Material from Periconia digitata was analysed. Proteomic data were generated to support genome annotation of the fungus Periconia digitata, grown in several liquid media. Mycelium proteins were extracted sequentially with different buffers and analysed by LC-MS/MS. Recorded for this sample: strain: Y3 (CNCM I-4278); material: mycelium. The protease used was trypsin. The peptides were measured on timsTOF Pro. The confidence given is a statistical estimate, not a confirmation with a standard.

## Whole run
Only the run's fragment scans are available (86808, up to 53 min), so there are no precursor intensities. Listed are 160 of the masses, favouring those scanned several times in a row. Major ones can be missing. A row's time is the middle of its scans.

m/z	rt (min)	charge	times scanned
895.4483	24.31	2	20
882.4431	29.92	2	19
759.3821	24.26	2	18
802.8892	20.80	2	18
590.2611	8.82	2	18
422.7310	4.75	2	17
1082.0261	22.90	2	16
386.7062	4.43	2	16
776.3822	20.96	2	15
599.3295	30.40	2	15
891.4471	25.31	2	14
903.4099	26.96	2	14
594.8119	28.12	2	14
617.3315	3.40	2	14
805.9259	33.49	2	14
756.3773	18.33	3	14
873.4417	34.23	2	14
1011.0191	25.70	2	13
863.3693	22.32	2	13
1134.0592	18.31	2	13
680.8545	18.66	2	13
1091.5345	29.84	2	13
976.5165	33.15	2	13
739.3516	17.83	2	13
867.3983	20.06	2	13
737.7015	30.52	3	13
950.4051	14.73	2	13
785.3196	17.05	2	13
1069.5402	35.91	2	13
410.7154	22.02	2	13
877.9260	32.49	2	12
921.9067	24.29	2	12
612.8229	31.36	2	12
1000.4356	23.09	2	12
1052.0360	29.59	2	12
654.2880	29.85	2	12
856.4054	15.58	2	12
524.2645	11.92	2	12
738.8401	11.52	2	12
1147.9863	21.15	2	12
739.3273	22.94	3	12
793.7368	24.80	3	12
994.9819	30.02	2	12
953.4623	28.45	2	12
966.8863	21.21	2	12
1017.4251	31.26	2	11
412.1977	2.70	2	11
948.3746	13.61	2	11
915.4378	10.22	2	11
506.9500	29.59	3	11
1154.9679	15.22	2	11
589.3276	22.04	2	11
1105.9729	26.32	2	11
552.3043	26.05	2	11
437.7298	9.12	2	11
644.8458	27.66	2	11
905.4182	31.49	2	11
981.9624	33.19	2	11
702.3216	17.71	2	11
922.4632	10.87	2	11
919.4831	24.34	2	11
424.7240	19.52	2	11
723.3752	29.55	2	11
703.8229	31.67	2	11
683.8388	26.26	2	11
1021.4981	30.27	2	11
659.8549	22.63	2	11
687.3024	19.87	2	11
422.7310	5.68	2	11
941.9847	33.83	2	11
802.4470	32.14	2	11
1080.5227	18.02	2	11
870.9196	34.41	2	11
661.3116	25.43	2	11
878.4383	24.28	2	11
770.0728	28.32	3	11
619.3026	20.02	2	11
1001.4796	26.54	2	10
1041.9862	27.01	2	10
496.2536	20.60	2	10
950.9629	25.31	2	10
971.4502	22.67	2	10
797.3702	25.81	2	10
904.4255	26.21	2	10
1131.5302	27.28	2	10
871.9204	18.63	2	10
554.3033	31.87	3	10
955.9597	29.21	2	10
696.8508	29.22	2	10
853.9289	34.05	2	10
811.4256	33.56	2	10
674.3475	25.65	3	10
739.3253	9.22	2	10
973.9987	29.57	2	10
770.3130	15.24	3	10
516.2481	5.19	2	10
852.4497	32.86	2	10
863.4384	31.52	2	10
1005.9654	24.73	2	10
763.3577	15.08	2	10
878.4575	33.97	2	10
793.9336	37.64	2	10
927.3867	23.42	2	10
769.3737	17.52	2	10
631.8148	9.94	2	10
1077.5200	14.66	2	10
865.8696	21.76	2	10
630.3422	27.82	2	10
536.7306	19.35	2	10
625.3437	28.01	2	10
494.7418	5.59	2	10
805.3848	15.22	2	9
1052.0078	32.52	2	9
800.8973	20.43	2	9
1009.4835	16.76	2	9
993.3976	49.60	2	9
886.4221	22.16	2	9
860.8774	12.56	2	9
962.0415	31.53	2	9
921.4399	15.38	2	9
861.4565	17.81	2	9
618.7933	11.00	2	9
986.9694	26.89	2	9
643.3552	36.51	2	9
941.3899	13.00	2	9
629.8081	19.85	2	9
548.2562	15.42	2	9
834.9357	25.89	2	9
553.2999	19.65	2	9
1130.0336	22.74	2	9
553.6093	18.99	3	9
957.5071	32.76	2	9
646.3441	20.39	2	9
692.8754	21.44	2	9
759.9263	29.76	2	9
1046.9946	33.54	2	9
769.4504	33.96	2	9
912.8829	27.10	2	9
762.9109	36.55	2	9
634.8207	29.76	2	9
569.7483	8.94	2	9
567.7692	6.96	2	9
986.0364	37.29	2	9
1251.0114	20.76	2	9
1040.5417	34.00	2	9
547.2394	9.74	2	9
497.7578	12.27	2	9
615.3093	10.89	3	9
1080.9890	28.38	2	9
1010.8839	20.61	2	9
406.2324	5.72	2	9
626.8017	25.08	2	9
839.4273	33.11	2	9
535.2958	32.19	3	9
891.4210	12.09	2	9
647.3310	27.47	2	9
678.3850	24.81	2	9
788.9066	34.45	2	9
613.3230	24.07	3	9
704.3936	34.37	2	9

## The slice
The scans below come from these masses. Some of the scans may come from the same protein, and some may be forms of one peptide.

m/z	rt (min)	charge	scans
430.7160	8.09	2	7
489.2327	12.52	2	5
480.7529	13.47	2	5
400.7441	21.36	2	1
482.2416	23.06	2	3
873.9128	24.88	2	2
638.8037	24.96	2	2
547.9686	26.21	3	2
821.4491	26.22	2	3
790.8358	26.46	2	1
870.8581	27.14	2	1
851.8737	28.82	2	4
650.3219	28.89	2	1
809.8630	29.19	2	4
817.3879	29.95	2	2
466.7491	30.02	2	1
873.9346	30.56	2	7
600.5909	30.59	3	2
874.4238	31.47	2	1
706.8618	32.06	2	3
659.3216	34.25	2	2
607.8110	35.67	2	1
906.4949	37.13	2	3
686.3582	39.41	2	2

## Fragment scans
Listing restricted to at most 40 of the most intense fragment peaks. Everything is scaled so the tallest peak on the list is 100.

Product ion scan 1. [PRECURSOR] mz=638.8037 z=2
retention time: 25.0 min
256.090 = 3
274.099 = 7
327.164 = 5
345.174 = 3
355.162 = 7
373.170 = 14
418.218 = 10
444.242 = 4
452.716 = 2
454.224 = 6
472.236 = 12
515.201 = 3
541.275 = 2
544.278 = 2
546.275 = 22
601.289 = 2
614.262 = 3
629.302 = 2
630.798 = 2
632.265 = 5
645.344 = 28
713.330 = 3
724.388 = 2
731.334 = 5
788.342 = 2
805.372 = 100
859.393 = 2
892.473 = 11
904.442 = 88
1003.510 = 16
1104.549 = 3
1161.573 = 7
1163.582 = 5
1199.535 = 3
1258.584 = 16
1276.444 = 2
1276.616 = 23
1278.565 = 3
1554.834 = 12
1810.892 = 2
Peptide: GDTVVC[Carbamidomethyl]VQGWR - 98%
Fragment assignments: b3-H2O (256.09), b3 (274.10), a4 (345.17), b4-H2O (355.16), b4 (373.17), y3 (418.22), a5 (444.24), b5-H2O (454.22), b5 (472.24), y4 (546.28), y10-H2O^2+ (601.29), b6-H2O (614.26), b6 (632.27), y5 (645.34), b7-H2O (713.33), b7 (731.33), y6-NH3 (788.34), y6 (805.37), b8 (859.39), y7 (904.44), y8 (1003.51), y9 (1104.55)

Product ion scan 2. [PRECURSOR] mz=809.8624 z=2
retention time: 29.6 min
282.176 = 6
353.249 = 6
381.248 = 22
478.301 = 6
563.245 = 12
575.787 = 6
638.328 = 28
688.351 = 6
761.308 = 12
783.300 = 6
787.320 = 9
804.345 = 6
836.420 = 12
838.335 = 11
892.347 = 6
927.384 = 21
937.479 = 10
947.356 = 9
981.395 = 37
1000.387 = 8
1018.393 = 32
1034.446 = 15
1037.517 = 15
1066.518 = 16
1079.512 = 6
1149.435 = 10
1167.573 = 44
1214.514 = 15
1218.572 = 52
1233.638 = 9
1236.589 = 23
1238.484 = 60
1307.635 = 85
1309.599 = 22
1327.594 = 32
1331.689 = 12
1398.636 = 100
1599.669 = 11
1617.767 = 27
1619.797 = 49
Peptide: LAPVPC[Carbamidomethyl]PTTETC[Carbamidomethyl]AMA - 99%
Fragment assignments: b3 (282.18), b4 (381.25), b5 (478.30), b6 (638.33), y7 (783.30), b8 (836.42), b9 (937.48), y9 (981.40), b10 (1066.52), b11 (1167.57), y11 (1238.48), b12-H2O (1309.60), b12 (1327.59), b13 (1398.64)

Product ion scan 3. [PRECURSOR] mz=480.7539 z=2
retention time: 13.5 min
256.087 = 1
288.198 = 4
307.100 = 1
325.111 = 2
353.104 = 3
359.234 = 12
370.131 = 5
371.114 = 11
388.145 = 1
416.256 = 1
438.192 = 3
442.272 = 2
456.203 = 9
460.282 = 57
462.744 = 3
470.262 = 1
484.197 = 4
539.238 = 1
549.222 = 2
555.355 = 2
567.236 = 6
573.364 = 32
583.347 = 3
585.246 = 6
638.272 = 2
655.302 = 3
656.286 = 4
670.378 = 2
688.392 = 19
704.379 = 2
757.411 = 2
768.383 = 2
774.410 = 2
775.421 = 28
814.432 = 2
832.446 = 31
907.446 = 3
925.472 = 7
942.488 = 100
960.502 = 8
Peptide: QGSDITAIR - 99%
Fragment assignments: b3-NH3 (256.09), y2 (288.20), y3 (359.23), b4-H2O (370.13), b4-NH3 (371.11), b4 (388.15), y4-H2O (442.27), y4 (460.28), b5-NH3 (484.20), y5-H2O (555.36), y5 (573.36), b6-NH3 (585.25), b7-H2O (655.30), b7-NH3 (656.29), y6-H2O (670.38), y6 (688.39), y7-H2O (757.41), b8-H2O (768.38), y7 (775.42), y8-H2O (814.43), y8 (832.45), parent (960.50)

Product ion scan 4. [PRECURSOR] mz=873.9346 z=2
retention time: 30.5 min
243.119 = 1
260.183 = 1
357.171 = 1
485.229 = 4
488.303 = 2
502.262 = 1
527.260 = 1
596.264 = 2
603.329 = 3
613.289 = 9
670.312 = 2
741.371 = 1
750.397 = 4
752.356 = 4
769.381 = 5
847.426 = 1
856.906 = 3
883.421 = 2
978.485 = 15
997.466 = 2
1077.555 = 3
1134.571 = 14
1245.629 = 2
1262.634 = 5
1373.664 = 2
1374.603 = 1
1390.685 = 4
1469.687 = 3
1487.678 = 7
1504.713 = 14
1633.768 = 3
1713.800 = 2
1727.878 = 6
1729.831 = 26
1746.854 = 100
Peptide: IENQQGVNNFDDILK - 99%
Fragment assignments: b3 (357.17), b4 (485.23), y4 (488.30), b5-NH3 (596.26), y5 (603.33), b5 (613.29), b6 (670.31), y6 (750.40), b7-NH3 (752.36), b7 (769.38), y7-NH3 (847.43), b8 (883.42), y8 (978.49), b9 (997.47), y9 (1077.56), y10 (1134.57), y11 (1262.63), y12-NH3 (1373.66), b12 (1374.60), y12 (1390.69), b13 (1487.68), y13 (1504.71), y14 (1633.77), parent (1746.85)

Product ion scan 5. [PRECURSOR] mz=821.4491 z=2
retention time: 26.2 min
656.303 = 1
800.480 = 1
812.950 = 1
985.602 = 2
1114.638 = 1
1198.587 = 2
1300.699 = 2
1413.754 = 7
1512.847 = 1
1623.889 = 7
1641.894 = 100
Peptide: EVLGEEGKDIQIIAK - 90%
Fragment assignments: y7 (800.48), y9 (985.60), y10 (1114.64), b11 (1198.59), y12 (1300.70), y14 (1512.85), parent (1641.89)

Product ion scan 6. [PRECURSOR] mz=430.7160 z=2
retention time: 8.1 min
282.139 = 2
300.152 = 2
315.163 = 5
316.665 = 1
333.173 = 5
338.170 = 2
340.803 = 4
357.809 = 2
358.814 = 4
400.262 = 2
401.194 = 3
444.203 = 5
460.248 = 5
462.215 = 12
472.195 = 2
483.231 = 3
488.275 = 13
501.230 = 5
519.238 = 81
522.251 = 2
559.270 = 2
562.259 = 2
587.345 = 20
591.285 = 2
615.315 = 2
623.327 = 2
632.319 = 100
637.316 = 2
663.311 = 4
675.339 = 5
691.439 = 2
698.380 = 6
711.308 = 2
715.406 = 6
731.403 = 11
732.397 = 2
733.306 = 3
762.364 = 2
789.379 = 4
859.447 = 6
Peptide: EVLGEEGK - 99%
Fragment assignments: int. LGE (300.15), y3-H2O (315.16), y6^2+ (316.67), y3 (333.17), y4-H2O (444.20), y4 (462.22), y5-H2O (501.23), y5 (519.24), y6 (632.32)

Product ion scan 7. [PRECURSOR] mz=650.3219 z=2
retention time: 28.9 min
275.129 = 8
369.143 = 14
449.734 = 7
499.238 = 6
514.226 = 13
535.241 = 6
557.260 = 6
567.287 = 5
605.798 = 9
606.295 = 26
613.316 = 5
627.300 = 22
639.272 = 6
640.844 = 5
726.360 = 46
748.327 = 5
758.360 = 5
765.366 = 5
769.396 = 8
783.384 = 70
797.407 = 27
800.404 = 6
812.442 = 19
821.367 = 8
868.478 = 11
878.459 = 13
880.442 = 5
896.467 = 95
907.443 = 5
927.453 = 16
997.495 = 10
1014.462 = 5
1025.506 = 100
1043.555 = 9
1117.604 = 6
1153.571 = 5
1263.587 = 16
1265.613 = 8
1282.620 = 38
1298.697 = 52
Peptide: VPATEDLGLEQGA - 80%
Fragment assignments: y3 (275.13), y6-NH3 (557.26), b7 (726.36), b8-H2O (765.37), b8 (783.38), a9 (868.48), b9-H2O (878.46), b9 (896.47), y10-H2O (1014.46), b10 (1025.51), b11 (1153.57)

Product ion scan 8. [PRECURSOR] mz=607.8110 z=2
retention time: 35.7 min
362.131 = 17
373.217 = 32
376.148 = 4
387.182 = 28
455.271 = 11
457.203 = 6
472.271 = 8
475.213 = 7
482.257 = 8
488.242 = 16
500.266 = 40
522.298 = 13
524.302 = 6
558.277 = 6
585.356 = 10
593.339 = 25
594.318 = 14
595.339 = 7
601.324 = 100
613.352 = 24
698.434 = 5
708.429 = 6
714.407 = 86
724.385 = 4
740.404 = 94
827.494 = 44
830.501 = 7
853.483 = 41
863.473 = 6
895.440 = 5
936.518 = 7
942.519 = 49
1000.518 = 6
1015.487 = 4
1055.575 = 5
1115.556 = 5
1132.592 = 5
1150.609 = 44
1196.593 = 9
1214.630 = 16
Peptide: VDM[Oxidation]IFASFIR - 99%
Fragment assignments: b3 (362.13), int. DM[Oxidation]I (376.15), b4-H2O (457.20), b4 (475.21), y4 (522.30), y9^2+ (558.28), y5 (593.34), y6 (740.40), y7 (853.48), y8-CH4SO (936.52), y8 (1000.52), y9 (1115.56)
Further peaks fit a co-eluting peptide: TGLDLILDPTR, 2+, precursor 607.34. Ions: y3 (373.22), b4 (387.18), y4 (488.24), b5 (500.27), y5 (601.32), b6 (613.35), y6 (714.41), y7 (827.49), y8 (942.52)

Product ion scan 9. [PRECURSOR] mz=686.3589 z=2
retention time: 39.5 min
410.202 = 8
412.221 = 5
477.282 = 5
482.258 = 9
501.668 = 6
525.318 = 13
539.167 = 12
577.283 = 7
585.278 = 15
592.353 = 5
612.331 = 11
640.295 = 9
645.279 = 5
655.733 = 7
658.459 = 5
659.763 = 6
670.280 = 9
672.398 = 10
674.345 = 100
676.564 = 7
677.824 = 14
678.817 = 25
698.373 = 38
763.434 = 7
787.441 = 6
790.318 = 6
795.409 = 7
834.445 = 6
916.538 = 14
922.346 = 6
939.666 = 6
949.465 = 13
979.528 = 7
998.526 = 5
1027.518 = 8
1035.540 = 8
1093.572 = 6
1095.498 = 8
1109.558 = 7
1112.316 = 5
Peptide: GDLGIEIPPSQVF - 50%
Fragment assignments: int. PPSQ (410.20), int. PSQV (412.22), b6 (585.28), y6 (674.35), b7 (698.37), y7 (787.44), b8 (795.41), b10 (979.53)

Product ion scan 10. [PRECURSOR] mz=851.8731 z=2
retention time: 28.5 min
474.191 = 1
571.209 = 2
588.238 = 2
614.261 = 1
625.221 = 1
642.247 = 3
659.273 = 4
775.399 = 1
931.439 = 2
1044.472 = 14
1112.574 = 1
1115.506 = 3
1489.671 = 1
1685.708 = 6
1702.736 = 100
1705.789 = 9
Peptide: PDFNNAPWQEDVDR - 60%
Fragment assignments: b4 (474.19), b5-NH3 (571.21), b5 (588.24), b6-NH3 (642.25), b6 (659.27), y8 (1044.47), y9 (1115.51), parent (1702.74)

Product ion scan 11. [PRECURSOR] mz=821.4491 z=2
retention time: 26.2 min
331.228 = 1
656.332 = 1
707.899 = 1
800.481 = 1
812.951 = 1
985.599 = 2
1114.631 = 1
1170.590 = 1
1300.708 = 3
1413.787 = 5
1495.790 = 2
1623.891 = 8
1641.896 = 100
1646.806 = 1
The same precursor as scan 5 and at about the same time. Recurring here: that scan's y7, y9, y10 and y12.
Peptide: EVLGEEGKDIQIIAK - 90%
Fragment assignments: y3 (331.23), b12^2+ (656.33), y7 (800.48), parent-NH3^2+ (812.95), y9 (985.60), y10 (1114.63), y12 (1300.71), y13 (1413.79), b14 (1495.79), parent (1641.90)

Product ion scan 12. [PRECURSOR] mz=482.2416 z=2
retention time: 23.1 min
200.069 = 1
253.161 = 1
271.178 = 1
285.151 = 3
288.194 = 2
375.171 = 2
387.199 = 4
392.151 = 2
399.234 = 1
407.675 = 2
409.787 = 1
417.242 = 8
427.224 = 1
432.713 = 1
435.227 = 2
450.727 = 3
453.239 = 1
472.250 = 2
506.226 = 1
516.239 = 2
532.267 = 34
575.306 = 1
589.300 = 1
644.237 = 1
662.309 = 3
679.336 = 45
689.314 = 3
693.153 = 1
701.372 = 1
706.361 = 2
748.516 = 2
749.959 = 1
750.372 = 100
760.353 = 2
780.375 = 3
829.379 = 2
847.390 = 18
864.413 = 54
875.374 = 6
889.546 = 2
Peptide: VNAFDELR - 99%
Fragment assignments: b3 (285.15), y3-H2O (399.23), y3 (417.24), y7^2+ (432.71), y4 (532.27), y5-NH3 (662.31), y5 (679.34), y6 (750.37), y7-NH3 (847.39), y7 (864.41)

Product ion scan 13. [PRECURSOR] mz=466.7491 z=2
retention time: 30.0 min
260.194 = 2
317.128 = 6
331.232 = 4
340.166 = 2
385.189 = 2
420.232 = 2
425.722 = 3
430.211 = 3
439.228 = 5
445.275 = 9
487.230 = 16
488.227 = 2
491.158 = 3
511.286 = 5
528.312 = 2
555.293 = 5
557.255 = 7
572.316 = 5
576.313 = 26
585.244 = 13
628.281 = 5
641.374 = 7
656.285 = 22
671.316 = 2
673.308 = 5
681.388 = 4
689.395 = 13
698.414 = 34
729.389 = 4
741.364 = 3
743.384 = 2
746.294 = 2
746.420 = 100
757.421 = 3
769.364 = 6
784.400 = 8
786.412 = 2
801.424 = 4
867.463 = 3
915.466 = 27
Peptide: WGIMNAIK - 99%
Fragment assignments: y2 (260.19), int. MNA (317.13), y3 (331.23), int. IMNA (430.21), y4 (445.28), b4 (488.23), y5 (576.31), b5-NH3 (585.24), b6-NH3 (656.29), b6 (673.31), y6 (689.40), y7-NH3 (729.39), y7 (746.42), b7-NH3 (769.36)

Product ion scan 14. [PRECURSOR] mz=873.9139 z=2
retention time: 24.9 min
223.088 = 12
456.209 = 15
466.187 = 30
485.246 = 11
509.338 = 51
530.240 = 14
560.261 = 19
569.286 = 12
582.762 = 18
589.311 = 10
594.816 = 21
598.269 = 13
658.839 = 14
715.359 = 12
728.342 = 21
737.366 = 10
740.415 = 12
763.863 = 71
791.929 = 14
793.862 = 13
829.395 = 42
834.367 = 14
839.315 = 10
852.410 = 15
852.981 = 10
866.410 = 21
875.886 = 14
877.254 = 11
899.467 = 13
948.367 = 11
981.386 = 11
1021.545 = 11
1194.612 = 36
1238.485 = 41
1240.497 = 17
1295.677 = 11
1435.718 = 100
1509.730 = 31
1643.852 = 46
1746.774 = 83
Against scan 2, the neutral mass is about 128.10 Da heavier. Shared peaks include that scan's y9 and y11. Moved by the same mass: that scan's b4 to 509.34 (b5 here), b10 to 1194.61 (b11 here), b11 to 1295.68 (b12 here).
Peptide: KLAPVPC[Carbamidomethyl]PTTETC[Carbamidomethyl]AMA - 85%
Fragment assignments: b5 (509.34), int. PTTET (530.24), b11-NH3^2+ (589.31), b13^2+ (728.34), b14^2+ (763.86), b15^2+ (829.40), y9 (981.39), b11 (1194.61), y11 (1238.49), b12 (1295.68), b14-NH3 (1509.73)

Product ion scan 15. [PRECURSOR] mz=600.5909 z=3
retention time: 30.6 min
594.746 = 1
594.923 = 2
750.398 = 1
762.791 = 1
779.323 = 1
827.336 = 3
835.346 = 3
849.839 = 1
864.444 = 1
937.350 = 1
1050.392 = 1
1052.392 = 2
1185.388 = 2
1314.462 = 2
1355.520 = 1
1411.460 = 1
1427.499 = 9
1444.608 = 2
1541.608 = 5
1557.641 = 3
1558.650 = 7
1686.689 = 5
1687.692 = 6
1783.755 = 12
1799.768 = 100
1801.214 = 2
Peptide: no confident match

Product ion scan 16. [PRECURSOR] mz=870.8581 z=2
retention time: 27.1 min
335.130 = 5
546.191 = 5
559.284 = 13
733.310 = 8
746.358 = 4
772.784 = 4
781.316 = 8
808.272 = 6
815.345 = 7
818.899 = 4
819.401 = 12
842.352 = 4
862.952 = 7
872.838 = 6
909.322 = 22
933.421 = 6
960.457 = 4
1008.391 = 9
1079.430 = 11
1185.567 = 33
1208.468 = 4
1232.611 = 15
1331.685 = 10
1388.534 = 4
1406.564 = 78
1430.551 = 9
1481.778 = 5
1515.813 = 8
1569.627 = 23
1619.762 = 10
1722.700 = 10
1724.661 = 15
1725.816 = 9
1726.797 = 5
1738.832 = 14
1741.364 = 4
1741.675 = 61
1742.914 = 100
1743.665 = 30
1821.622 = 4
Peptide: GNYPTEAVTMMHETC[Carbamidomethyl] - 99%
Fragment assignments: b3 (335.13), y4 (546.19), b7 (733.31), y6 (808.27), b8-NH3 (815.35), y14^2+ (842.35), y7 (909.32), b9 (933.42), y8 (1008.39), y9 (1079.43), y10 (1208.47), y12-H2O (1388.53), y12 (1406.56), y13 (1569.63)

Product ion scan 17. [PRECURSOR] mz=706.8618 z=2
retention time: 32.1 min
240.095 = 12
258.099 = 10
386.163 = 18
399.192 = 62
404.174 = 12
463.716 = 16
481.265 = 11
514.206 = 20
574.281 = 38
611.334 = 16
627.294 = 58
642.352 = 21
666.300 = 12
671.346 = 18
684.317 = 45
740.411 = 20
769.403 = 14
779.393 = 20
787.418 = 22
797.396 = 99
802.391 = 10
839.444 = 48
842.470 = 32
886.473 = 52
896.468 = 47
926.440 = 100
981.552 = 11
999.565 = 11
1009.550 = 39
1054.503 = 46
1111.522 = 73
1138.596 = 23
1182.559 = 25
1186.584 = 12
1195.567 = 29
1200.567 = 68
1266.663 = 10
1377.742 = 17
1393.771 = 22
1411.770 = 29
Peptide: IVPATEDLGLEQGA - 99%
Fragment assignments: y4-H2O (386.16), y4 (404.17), y6 (574.28), b6 (611.33), int. PATEDL (627.29), y8 (802.39), b8 (839.44), b9 (896.47), a10 (981.55), b10 (1009.55), b11 (1138.60), y12-H2O (1182.56), y12 (1200.57), b12 (1266.66)

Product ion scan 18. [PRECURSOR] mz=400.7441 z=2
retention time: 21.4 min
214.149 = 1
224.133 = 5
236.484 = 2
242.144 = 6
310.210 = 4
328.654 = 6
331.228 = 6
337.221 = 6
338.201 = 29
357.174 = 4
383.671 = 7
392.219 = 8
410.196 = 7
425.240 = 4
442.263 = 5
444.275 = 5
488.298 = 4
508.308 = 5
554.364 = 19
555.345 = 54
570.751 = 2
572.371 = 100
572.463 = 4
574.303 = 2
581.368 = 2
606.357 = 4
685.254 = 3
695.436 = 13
Peptide: no peptide assigned

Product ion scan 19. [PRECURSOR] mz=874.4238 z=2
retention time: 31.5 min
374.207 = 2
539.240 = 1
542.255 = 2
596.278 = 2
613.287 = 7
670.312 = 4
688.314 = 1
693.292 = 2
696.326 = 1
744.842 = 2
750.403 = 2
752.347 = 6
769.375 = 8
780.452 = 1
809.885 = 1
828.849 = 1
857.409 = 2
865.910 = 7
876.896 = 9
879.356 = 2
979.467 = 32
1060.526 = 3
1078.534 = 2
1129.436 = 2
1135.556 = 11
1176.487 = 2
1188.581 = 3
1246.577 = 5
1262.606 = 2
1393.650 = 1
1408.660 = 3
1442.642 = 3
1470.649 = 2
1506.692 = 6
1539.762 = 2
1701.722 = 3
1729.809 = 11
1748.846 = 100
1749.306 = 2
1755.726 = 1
Peptide: IENQQGVNN[Deamidated]FDDILK - 45% or IENQQGVN[Deamidated]NFDDILK - 40%
Fragment assignments (best match): b5 (613.29), b6 (670.31), y13-NH3^2+ (744.84), y6 (750.40), b7-NH3 (752.35), b7 (769.38), parent-NH3^2+ (865.91), y8 (979.47), y9-H2O (1060.53), y9 (1078.53), y10 (1135.56), y11-NH3 (1246.58), b13-H2O (1470.65)

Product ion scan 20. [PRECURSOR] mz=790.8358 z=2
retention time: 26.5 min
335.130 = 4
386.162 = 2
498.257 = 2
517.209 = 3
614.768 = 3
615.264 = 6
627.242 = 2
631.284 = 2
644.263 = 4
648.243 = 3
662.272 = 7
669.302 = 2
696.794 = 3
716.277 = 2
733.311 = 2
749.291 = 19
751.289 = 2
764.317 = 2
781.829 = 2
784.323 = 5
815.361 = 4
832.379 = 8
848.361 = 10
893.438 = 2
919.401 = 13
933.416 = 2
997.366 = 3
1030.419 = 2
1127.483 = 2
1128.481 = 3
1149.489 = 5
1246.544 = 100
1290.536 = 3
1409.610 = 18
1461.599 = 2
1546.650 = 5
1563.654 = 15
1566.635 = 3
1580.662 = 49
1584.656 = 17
Against scan 16, the neutral mass is about 160.04 Da lighter. The peaks in common include scan 16's b3, b7 and b9. Moved by the same mass: scan 16's y6 to 648.24 (y5 here), y7 to 749.29 (y6 here), y8 to 848.36 (y7 here), y9 to 919.40 (y8 here), y12 to 1246.54 (y11 here).
Peptide: GNYPTEAVTMMHET - 99%
Fragment assignments: b3 (335.13), y3 (386.16), int. PTEAV (498.26), y4 (517.21), y11-H2O^2+ (614.77), b6-H2O (644.26), y5 (648.24), b6 (662.27), b7-NH3 (716.28), b7 (733.31), y6 (749.29), parent-H2O^2+ (781.83), b8-NH3 (815.36), b8 (832.38), y7 (848.36), y8 (919.40), b9 (933.42), y9-H2O (1030.42), y10 (1149.49), y11 (1246.54), y12 (1409.61), b13 (1461.60), parent (1580.66)

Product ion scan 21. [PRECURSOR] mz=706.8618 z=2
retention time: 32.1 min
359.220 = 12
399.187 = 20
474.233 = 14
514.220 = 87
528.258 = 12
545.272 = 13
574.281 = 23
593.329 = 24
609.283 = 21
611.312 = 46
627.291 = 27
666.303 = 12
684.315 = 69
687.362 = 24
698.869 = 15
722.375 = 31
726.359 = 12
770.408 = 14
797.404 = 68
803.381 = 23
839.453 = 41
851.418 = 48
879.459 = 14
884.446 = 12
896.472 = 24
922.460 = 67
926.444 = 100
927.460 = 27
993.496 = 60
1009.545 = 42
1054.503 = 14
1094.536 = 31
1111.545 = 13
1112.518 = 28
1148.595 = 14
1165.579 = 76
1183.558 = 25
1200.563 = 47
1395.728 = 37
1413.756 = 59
The same precursor as scan 17 and at about the same time. Recurring here: that scan's b8, b9, b10, y6 and y12.
Peptide: IVPATEDLGLEQGA - 90%
Fragment assignments: y6 (574.28), b6-H2O (593.33), y7 (687.36), b7 (726.36), b8 (839.45), b9 (896.47), b10 (1009.55), y12-NH3 (1183.56), y12 (1200.56)

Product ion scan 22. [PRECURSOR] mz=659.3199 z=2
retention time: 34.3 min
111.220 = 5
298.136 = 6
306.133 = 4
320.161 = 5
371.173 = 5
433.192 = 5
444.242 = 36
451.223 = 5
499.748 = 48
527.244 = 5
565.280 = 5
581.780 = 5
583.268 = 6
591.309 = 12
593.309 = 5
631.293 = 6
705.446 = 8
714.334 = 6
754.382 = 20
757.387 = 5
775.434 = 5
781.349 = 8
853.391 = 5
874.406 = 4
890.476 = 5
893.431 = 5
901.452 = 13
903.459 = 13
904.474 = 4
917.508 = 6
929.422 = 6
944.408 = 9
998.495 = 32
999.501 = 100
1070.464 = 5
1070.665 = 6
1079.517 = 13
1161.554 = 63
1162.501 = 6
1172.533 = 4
Peptide: GVYPFYFPEAK - 99%
Fragment assignments: int. PEA (298.14), b3 (320.16), y4 (444.24), y7^2+ (451.22), y8^2+ (499.75), y5 (591.31), y6 (754.38), int. PFYFPE (781.35), b7 (874.41), y8 (998.50), y9 (1161.55)

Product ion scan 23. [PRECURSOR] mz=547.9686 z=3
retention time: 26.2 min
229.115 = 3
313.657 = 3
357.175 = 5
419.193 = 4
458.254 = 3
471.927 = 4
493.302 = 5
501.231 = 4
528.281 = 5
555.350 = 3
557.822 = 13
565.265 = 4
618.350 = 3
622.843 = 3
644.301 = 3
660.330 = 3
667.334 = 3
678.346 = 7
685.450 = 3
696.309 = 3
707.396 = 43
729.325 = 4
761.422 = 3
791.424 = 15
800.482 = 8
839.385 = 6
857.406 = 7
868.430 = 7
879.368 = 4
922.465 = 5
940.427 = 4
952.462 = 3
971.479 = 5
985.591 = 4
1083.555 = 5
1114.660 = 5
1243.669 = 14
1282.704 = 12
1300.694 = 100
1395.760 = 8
Same neutral mass as scan 5, in a different charge state and at about the same time. Shared peaks include that scan's y7, y9, y10 and y12.
Peptide: EVLGEEGKDIQIIAK - 99%
Fragment assignments: b2 (229.12), int. DIQ (357.18), y9^2+ (493.30), y5-NH3 (555.35), y10^2+ (557.82), y6 (685.45), b7-H2O (696.31), y13^2+ (707.40), y7 (800.48), b9-NH3 (940.43), y9 (985.59), y10 (1114.66), y11 (1243.67), y12-H2O (1282.70), y12 (1300.69), y13-H2O (1395.76)
Further peaks fit a co-eluting peptide: SSMLIEAMSK, 2+, precursor 548.77. Ions: b4 (419.19), y6 (678.35), y7 (791.42), y8 (922.47)

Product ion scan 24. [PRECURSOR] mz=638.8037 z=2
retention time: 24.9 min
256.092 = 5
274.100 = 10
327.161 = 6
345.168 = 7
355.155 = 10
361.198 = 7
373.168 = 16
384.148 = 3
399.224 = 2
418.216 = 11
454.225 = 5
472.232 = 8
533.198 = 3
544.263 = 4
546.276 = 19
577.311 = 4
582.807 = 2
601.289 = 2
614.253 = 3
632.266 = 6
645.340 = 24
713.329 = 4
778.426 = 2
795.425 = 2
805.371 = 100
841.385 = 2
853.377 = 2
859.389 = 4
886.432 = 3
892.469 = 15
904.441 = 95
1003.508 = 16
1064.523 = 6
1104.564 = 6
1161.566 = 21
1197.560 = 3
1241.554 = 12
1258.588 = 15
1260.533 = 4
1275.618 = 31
Same precursor as scan 1 and at about the same time. Recurring here: that scan's b8, y3, y4, y5, y6, y7, y8 and y9.
Peptide: GDTVVC[Carbamidomethyl]VQGWR - 99%
Fragment assignments: b3-H2O (256.09), b3 (274.10), b4-H2O (355.16), y2 (361.20), b4 (373.17), y3 (418.22), b5-H2O (454.23), b5 (472.23), y9-NH3^2+ (544.26), y4 (546.28), y10-H2O^2+ (601.29), b6-H2O (614.25), b6 (632.27), y5 (645.34), b7-H2O (713.33), y6 (805.37), b8-H2O (841.39), b8 (859.39), y7 (904.44), y8 (1003.51), y9 (1104.56)
Further peaks fit a co-eluting peptide: NPGDPAFSELTK, 2+, precursor 638.31. Ions: b4 (384.15), y5 (577.31), y8 (892.47), y10 (1064.52), y11 (1161.57)

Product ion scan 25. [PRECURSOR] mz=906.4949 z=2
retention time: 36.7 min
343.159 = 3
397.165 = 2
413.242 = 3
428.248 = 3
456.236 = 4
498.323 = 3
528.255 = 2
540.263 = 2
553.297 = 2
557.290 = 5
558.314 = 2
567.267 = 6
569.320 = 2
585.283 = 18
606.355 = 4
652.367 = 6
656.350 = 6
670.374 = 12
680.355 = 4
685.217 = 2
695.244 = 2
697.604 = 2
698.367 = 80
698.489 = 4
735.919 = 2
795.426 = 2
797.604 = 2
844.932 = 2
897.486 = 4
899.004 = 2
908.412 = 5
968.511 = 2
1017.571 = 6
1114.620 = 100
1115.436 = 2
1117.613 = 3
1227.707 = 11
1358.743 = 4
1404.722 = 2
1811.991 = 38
Peptide: GDLGIEIPPSQVFIAQK - 90%
Fragment assignments: b4 (343.16), a5 (428.25), b5 (456.24), a6 (557.29), b6-H2O (567.27), b6 (585.28), y5 (606.36), y12-NH3^2+ (670.37), b7-H2O (680.36), b7 (698.37), b8 (795.43), parent-H2O^2+ (897.49), y9 (1017.57), y10 (1114.62), y11 (1227.71), parent (1811.99)

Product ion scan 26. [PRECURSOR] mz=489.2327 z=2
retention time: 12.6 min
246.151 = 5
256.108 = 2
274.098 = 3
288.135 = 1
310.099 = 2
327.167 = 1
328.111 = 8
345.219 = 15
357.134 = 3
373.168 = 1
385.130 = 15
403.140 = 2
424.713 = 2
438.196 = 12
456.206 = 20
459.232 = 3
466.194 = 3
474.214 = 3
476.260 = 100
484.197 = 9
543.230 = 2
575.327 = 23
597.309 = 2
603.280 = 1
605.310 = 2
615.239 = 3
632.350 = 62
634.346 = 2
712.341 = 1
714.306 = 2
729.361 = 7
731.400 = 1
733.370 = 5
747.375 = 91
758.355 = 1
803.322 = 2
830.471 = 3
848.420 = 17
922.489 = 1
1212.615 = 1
Peptide: ETDGVMVAR - 99%
Fragment assignments: y2 (246.15), int. TDG (274.10), int. GVM (288.14), b3-H2O (328.11), y3 (345.22), int. TDGV (373.17), b4-H2O (385.13), b4 (403.14), y8^2+ (424.71), y4-NH3 (459.23), y4 (476.26), b5-H2O (484.20), y5 (575.33), b6-H2O (615.24), y6 (632.35), b7-H2O (714.31), y7-H2O (729.36), y7 (747.38), y8 (848.42)

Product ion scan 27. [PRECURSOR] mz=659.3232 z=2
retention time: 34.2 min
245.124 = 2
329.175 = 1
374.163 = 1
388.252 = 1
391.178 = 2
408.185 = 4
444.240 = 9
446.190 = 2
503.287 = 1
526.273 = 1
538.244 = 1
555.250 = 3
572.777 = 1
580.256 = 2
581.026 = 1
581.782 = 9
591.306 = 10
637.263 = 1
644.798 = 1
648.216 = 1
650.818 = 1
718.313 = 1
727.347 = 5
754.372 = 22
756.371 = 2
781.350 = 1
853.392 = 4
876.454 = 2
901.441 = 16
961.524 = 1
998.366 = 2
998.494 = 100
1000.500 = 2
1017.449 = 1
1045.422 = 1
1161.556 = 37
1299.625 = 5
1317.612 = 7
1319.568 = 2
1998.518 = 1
The same precursor as scan 22 and at about the same time. Recurring here: scan 22's y4, y5, y6, y8 and y9.
Peptide: GVYPFYFPEAK - 99%
Fragment assignments: y4 (444.24), y5 (591.31), parent-NH3^2+ (650.82), b6 (727.35), y6 (754.37), int. PFYFPE (781.35), y7 (901.44), y8 (998.49), y9 (1161.56)

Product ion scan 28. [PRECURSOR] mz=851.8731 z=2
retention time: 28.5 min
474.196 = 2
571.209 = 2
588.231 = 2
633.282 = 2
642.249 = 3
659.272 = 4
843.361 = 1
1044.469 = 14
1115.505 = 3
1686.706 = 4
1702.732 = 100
Peptide: PDFNNAPWQEDVDR - 90%
Fragment assignments: b4 (474.20), b5-NH3 (571.21), b5 (588.23), y5 (633.28), b6-NH3 (642.25), b6 (659.27), parent-NH3^2+ (843.36), y8 (1044.47), y9 (1115.51), parent (1702.73)

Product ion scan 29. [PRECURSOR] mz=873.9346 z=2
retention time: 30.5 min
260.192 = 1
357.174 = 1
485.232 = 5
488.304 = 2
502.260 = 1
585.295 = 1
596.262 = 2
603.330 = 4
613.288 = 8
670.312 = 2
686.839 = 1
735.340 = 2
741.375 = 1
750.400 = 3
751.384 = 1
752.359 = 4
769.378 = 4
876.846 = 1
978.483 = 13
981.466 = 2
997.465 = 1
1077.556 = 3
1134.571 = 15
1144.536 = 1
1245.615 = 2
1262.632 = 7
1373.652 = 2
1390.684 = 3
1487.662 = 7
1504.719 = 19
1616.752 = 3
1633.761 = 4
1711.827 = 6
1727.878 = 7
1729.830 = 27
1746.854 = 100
The same precursor as scan 4 and at about the same time. Recurring here: scan 4's y6, y8, y9, y10, y11, y12, y13 and y14.
Peptide: IENQQGVNNFDDILK - 99%
Fragment assignments: y2 (260.19), b3 (357.17), b4 (485.23), y4 (488.30), a5 (585.30), b5-NH3 (596.26), y5 (603.33), b5 (613.29), b6 (670.31), y12-H2O^2+ (686.84), y6 (750.40), b7-NH3 (752.36), b7 (769.38), y8 (978.48), b9 (997.47), y9 (1077.56), y10 (1134.57), b10 (1144.54), y11-NH3 (1245.62), y11 (1262.63), y12-NH3 (1373.65), y12 (1390.68), b13 (1487.66), y13 (1504.72), y14-NH3 (1616.75), y14 (1633.76), parent (1746.85)

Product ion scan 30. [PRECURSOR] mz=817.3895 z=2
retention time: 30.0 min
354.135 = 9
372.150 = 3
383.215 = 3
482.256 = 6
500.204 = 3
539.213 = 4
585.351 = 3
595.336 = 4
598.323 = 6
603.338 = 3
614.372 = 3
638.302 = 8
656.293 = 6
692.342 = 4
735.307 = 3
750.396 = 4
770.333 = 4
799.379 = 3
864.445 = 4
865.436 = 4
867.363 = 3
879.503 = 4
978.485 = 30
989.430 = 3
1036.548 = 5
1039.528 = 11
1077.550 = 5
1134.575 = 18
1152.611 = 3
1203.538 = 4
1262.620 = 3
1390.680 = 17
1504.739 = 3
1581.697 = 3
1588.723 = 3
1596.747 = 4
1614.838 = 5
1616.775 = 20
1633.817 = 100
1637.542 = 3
Relative to scan 4, the neutral mass is about 113.09 Da lighter. The peaks in common include scan 4's y5, y6, y8, y9, y10, y11, y12 and y13. Shifted by that mass: scan 4's b5 to 500.20 (b4 here), b7 to 656.29 (b6 here), b8 to 770.33 (b7 here).
Peptide: ENQQGVNNFDDILK - 99%
Fragment assignments: b3-H2O (354.14), b3 (372.15), b4 (500.20), b5-H2O (539.21), y5 (603.34), b6-H2O (638.30), b6 (656.29), y6 (750.40), b7 (770.33), y7 (864.45), b8-NH3 (867.36), y8 (978.49), y9 (1077.55), y10 (1134.58), y11 (1262.62), y12 (1390.68), y13 (1504.74)

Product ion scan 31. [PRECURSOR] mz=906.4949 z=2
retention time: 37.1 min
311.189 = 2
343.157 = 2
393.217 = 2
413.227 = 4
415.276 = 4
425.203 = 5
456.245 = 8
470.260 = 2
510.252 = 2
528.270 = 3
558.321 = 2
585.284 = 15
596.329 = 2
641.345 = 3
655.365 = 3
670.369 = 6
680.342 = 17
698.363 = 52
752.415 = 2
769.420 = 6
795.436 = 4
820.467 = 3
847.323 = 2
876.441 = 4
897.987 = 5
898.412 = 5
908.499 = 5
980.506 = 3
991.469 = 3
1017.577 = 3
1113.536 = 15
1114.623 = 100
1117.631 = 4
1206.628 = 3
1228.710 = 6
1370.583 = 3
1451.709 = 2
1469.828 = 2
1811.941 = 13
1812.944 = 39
Same precursor as scan 25 and at about the same time. The peaks in common include scan 25's b4, b5, b6, b7, b8, y9 and y10.
Peptide: GDLGIEIPPSQVFIAQK - 90%
Fragment assignments: b4 (343.16), b5 (456.25), b6 (585.28), y12-NH3^2+ (670.37), b7 (698.36), b8 (795.44), y15^2+ (820.47), parent-NH3^2+ (897.99), y9 (1017.58), y10 (1114.62), b12 (1206.63), y13 (1469.83)

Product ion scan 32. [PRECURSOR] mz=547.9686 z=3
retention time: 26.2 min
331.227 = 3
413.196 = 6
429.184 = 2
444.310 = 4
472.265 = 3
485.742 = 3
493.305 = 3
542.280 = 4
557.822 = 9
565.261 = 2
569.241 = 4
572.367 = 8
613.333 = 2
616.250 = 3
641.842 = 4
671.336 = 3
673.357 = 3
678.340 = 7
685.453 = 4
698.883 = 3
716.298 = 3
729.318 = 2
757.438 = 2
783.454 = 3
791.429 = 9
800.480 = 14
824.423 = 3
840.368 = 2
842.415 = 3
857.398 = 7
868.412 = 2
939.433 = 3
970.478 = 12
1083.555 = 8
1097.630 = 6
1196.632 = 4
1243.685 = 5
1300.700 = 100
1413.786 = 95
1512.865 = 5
The same precursor as scan 23 and at about the same time. The peaks in common include scan 23's y6, y7, y9^2+, y10^2+, y11 and y12.
Peptide: EVLGEEGKDIQIIAK - 99%
Fragment assignments: y3 (331.23), b8-NH3^2+ (413.20), y4 (444.31), y9^2+ (493.31), y10^2+ (557.82), y5 (572.37), y11-H2O^2+ (613.33), y12-H2O^2+ (641.84), y6 (685.45), y13-NH3^2+ (698.88), y7-NH3 (783.45), y7 (800.48), b8-H2O (824.42), b8 (842.42), b9-H2O (939.43), y10-NH3 (1097.63), y11 (1243.69), y12 (1300.70), y13 (1413.79), y14 (1512.87)

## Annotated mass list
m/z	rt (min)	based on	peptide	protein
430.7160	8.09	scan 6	EVLGEEGK	Pyruvate kinase (A0A9W4UGU4)
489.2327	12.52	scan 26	ETDGVMVAR	Pyruvate kinase (A0A9W4UGU4)
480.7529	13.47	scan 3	QGSDITAIR	Pyruvate kinase (A0A9W4UGU4)
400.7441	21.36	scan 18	unknown	-
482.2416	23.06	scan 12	VNAFDELR	Pyruvate kinase (A0A9W4UGU4)
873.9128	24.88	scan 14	KLAPVPC[Carbamidomethyl]PTTETC[Carbamidomethyl]AMA	Pyruvate kinase (A0A9W4UGU4)
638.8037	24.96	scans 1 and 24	GDTVVC[Carbamidomethyl]VQGWR	Pyruvate kinase (A0A9W4UGU4)
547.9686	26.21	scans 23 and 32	EVLGEEGKDIQIIAK	Pyruvate kinase (A0A9W4UGU4)
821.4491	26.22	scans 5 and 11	EVLGEEGKDIQIIAK	Pyruvate kinase (A0A9W4UGU4)
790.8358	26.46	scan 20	GNYPTEAVTMMHET	Pyruvate kinase (A0A9W4UGU4)
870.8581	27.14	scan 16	GNYPTEAVTMMHETC[Carbamidomethyl]	Pyruvate kinase (A0A9W4UGU4)
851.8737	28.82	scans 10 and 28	PDFNNAPWQEDVDR	Pyruvate kinase (A0A9W4UGU4)
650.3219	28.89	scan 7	VPATEDLGLEQGA (uncertain)	Pyruvate kinase (A0A9W4UGU4), if the peptide is right
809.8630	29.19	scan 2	LAPVPC[Carbamidomethyl]PTTETC[Carbamidomethyl]AMA	Pyruvate kinase (A0A9W4UGU4)
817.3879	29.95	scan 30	ENQQGVNNFDDILK	Pyruvate kinase (A0A9W4UGU4)
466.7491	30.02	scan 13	WGIMNAIK	Pyruvate kinase (A0A9W4UGU4)
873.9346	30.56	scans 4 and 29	IENQQGVNNFDDILK	Pyruvate kinase (A0A9W4UGU4)
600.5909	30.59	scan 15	unknown	-
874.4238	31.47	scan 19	IENQQGVNN[Deamidated]FDDILK (site uncertain)	Pyruvate kinase (A0A9W4UGU4)
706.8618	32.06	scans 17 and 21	IVPATEDLGLEQGA	Pyruvate kinase (A0A9W4UGU4)
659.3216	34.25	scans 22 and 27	GVYPFYFPEAK	Pyruvate kinase (A0A9W4UGU4)
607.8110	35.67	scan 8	VDM[Oxidation]IFASFIR	Pyruvate kinase (A0A9W4UGU4)
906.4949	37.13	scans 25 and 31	GDLGIEIPPSQVFIAQK	Pyruvate kinase (A0A9W4UGU4)
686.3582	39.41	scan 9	GDLGIEIPPSQVF (uncertain)	Pyruvate kinase (A0A9W4UGU4), if the peptide is right

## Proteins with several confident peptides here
- Scans 1, 2, 3, 4, 5, 6, 8, 11, 12, 13, 14, 16, 17, 19, 20, 21, 22, 23, 24, 25, 26, 27, 28, 29, 30, 31 and 32: 18 peptides of Pyruvate kinase (PDIGIT_LOCUS9029, A0A9W4UGU4). These scans cover residues 220-294, 351-365, 375-398, 451-475, 479-486, 493-503 and 514-527 of its 527 residues. Scans 7, 9 and 10 may belong here too.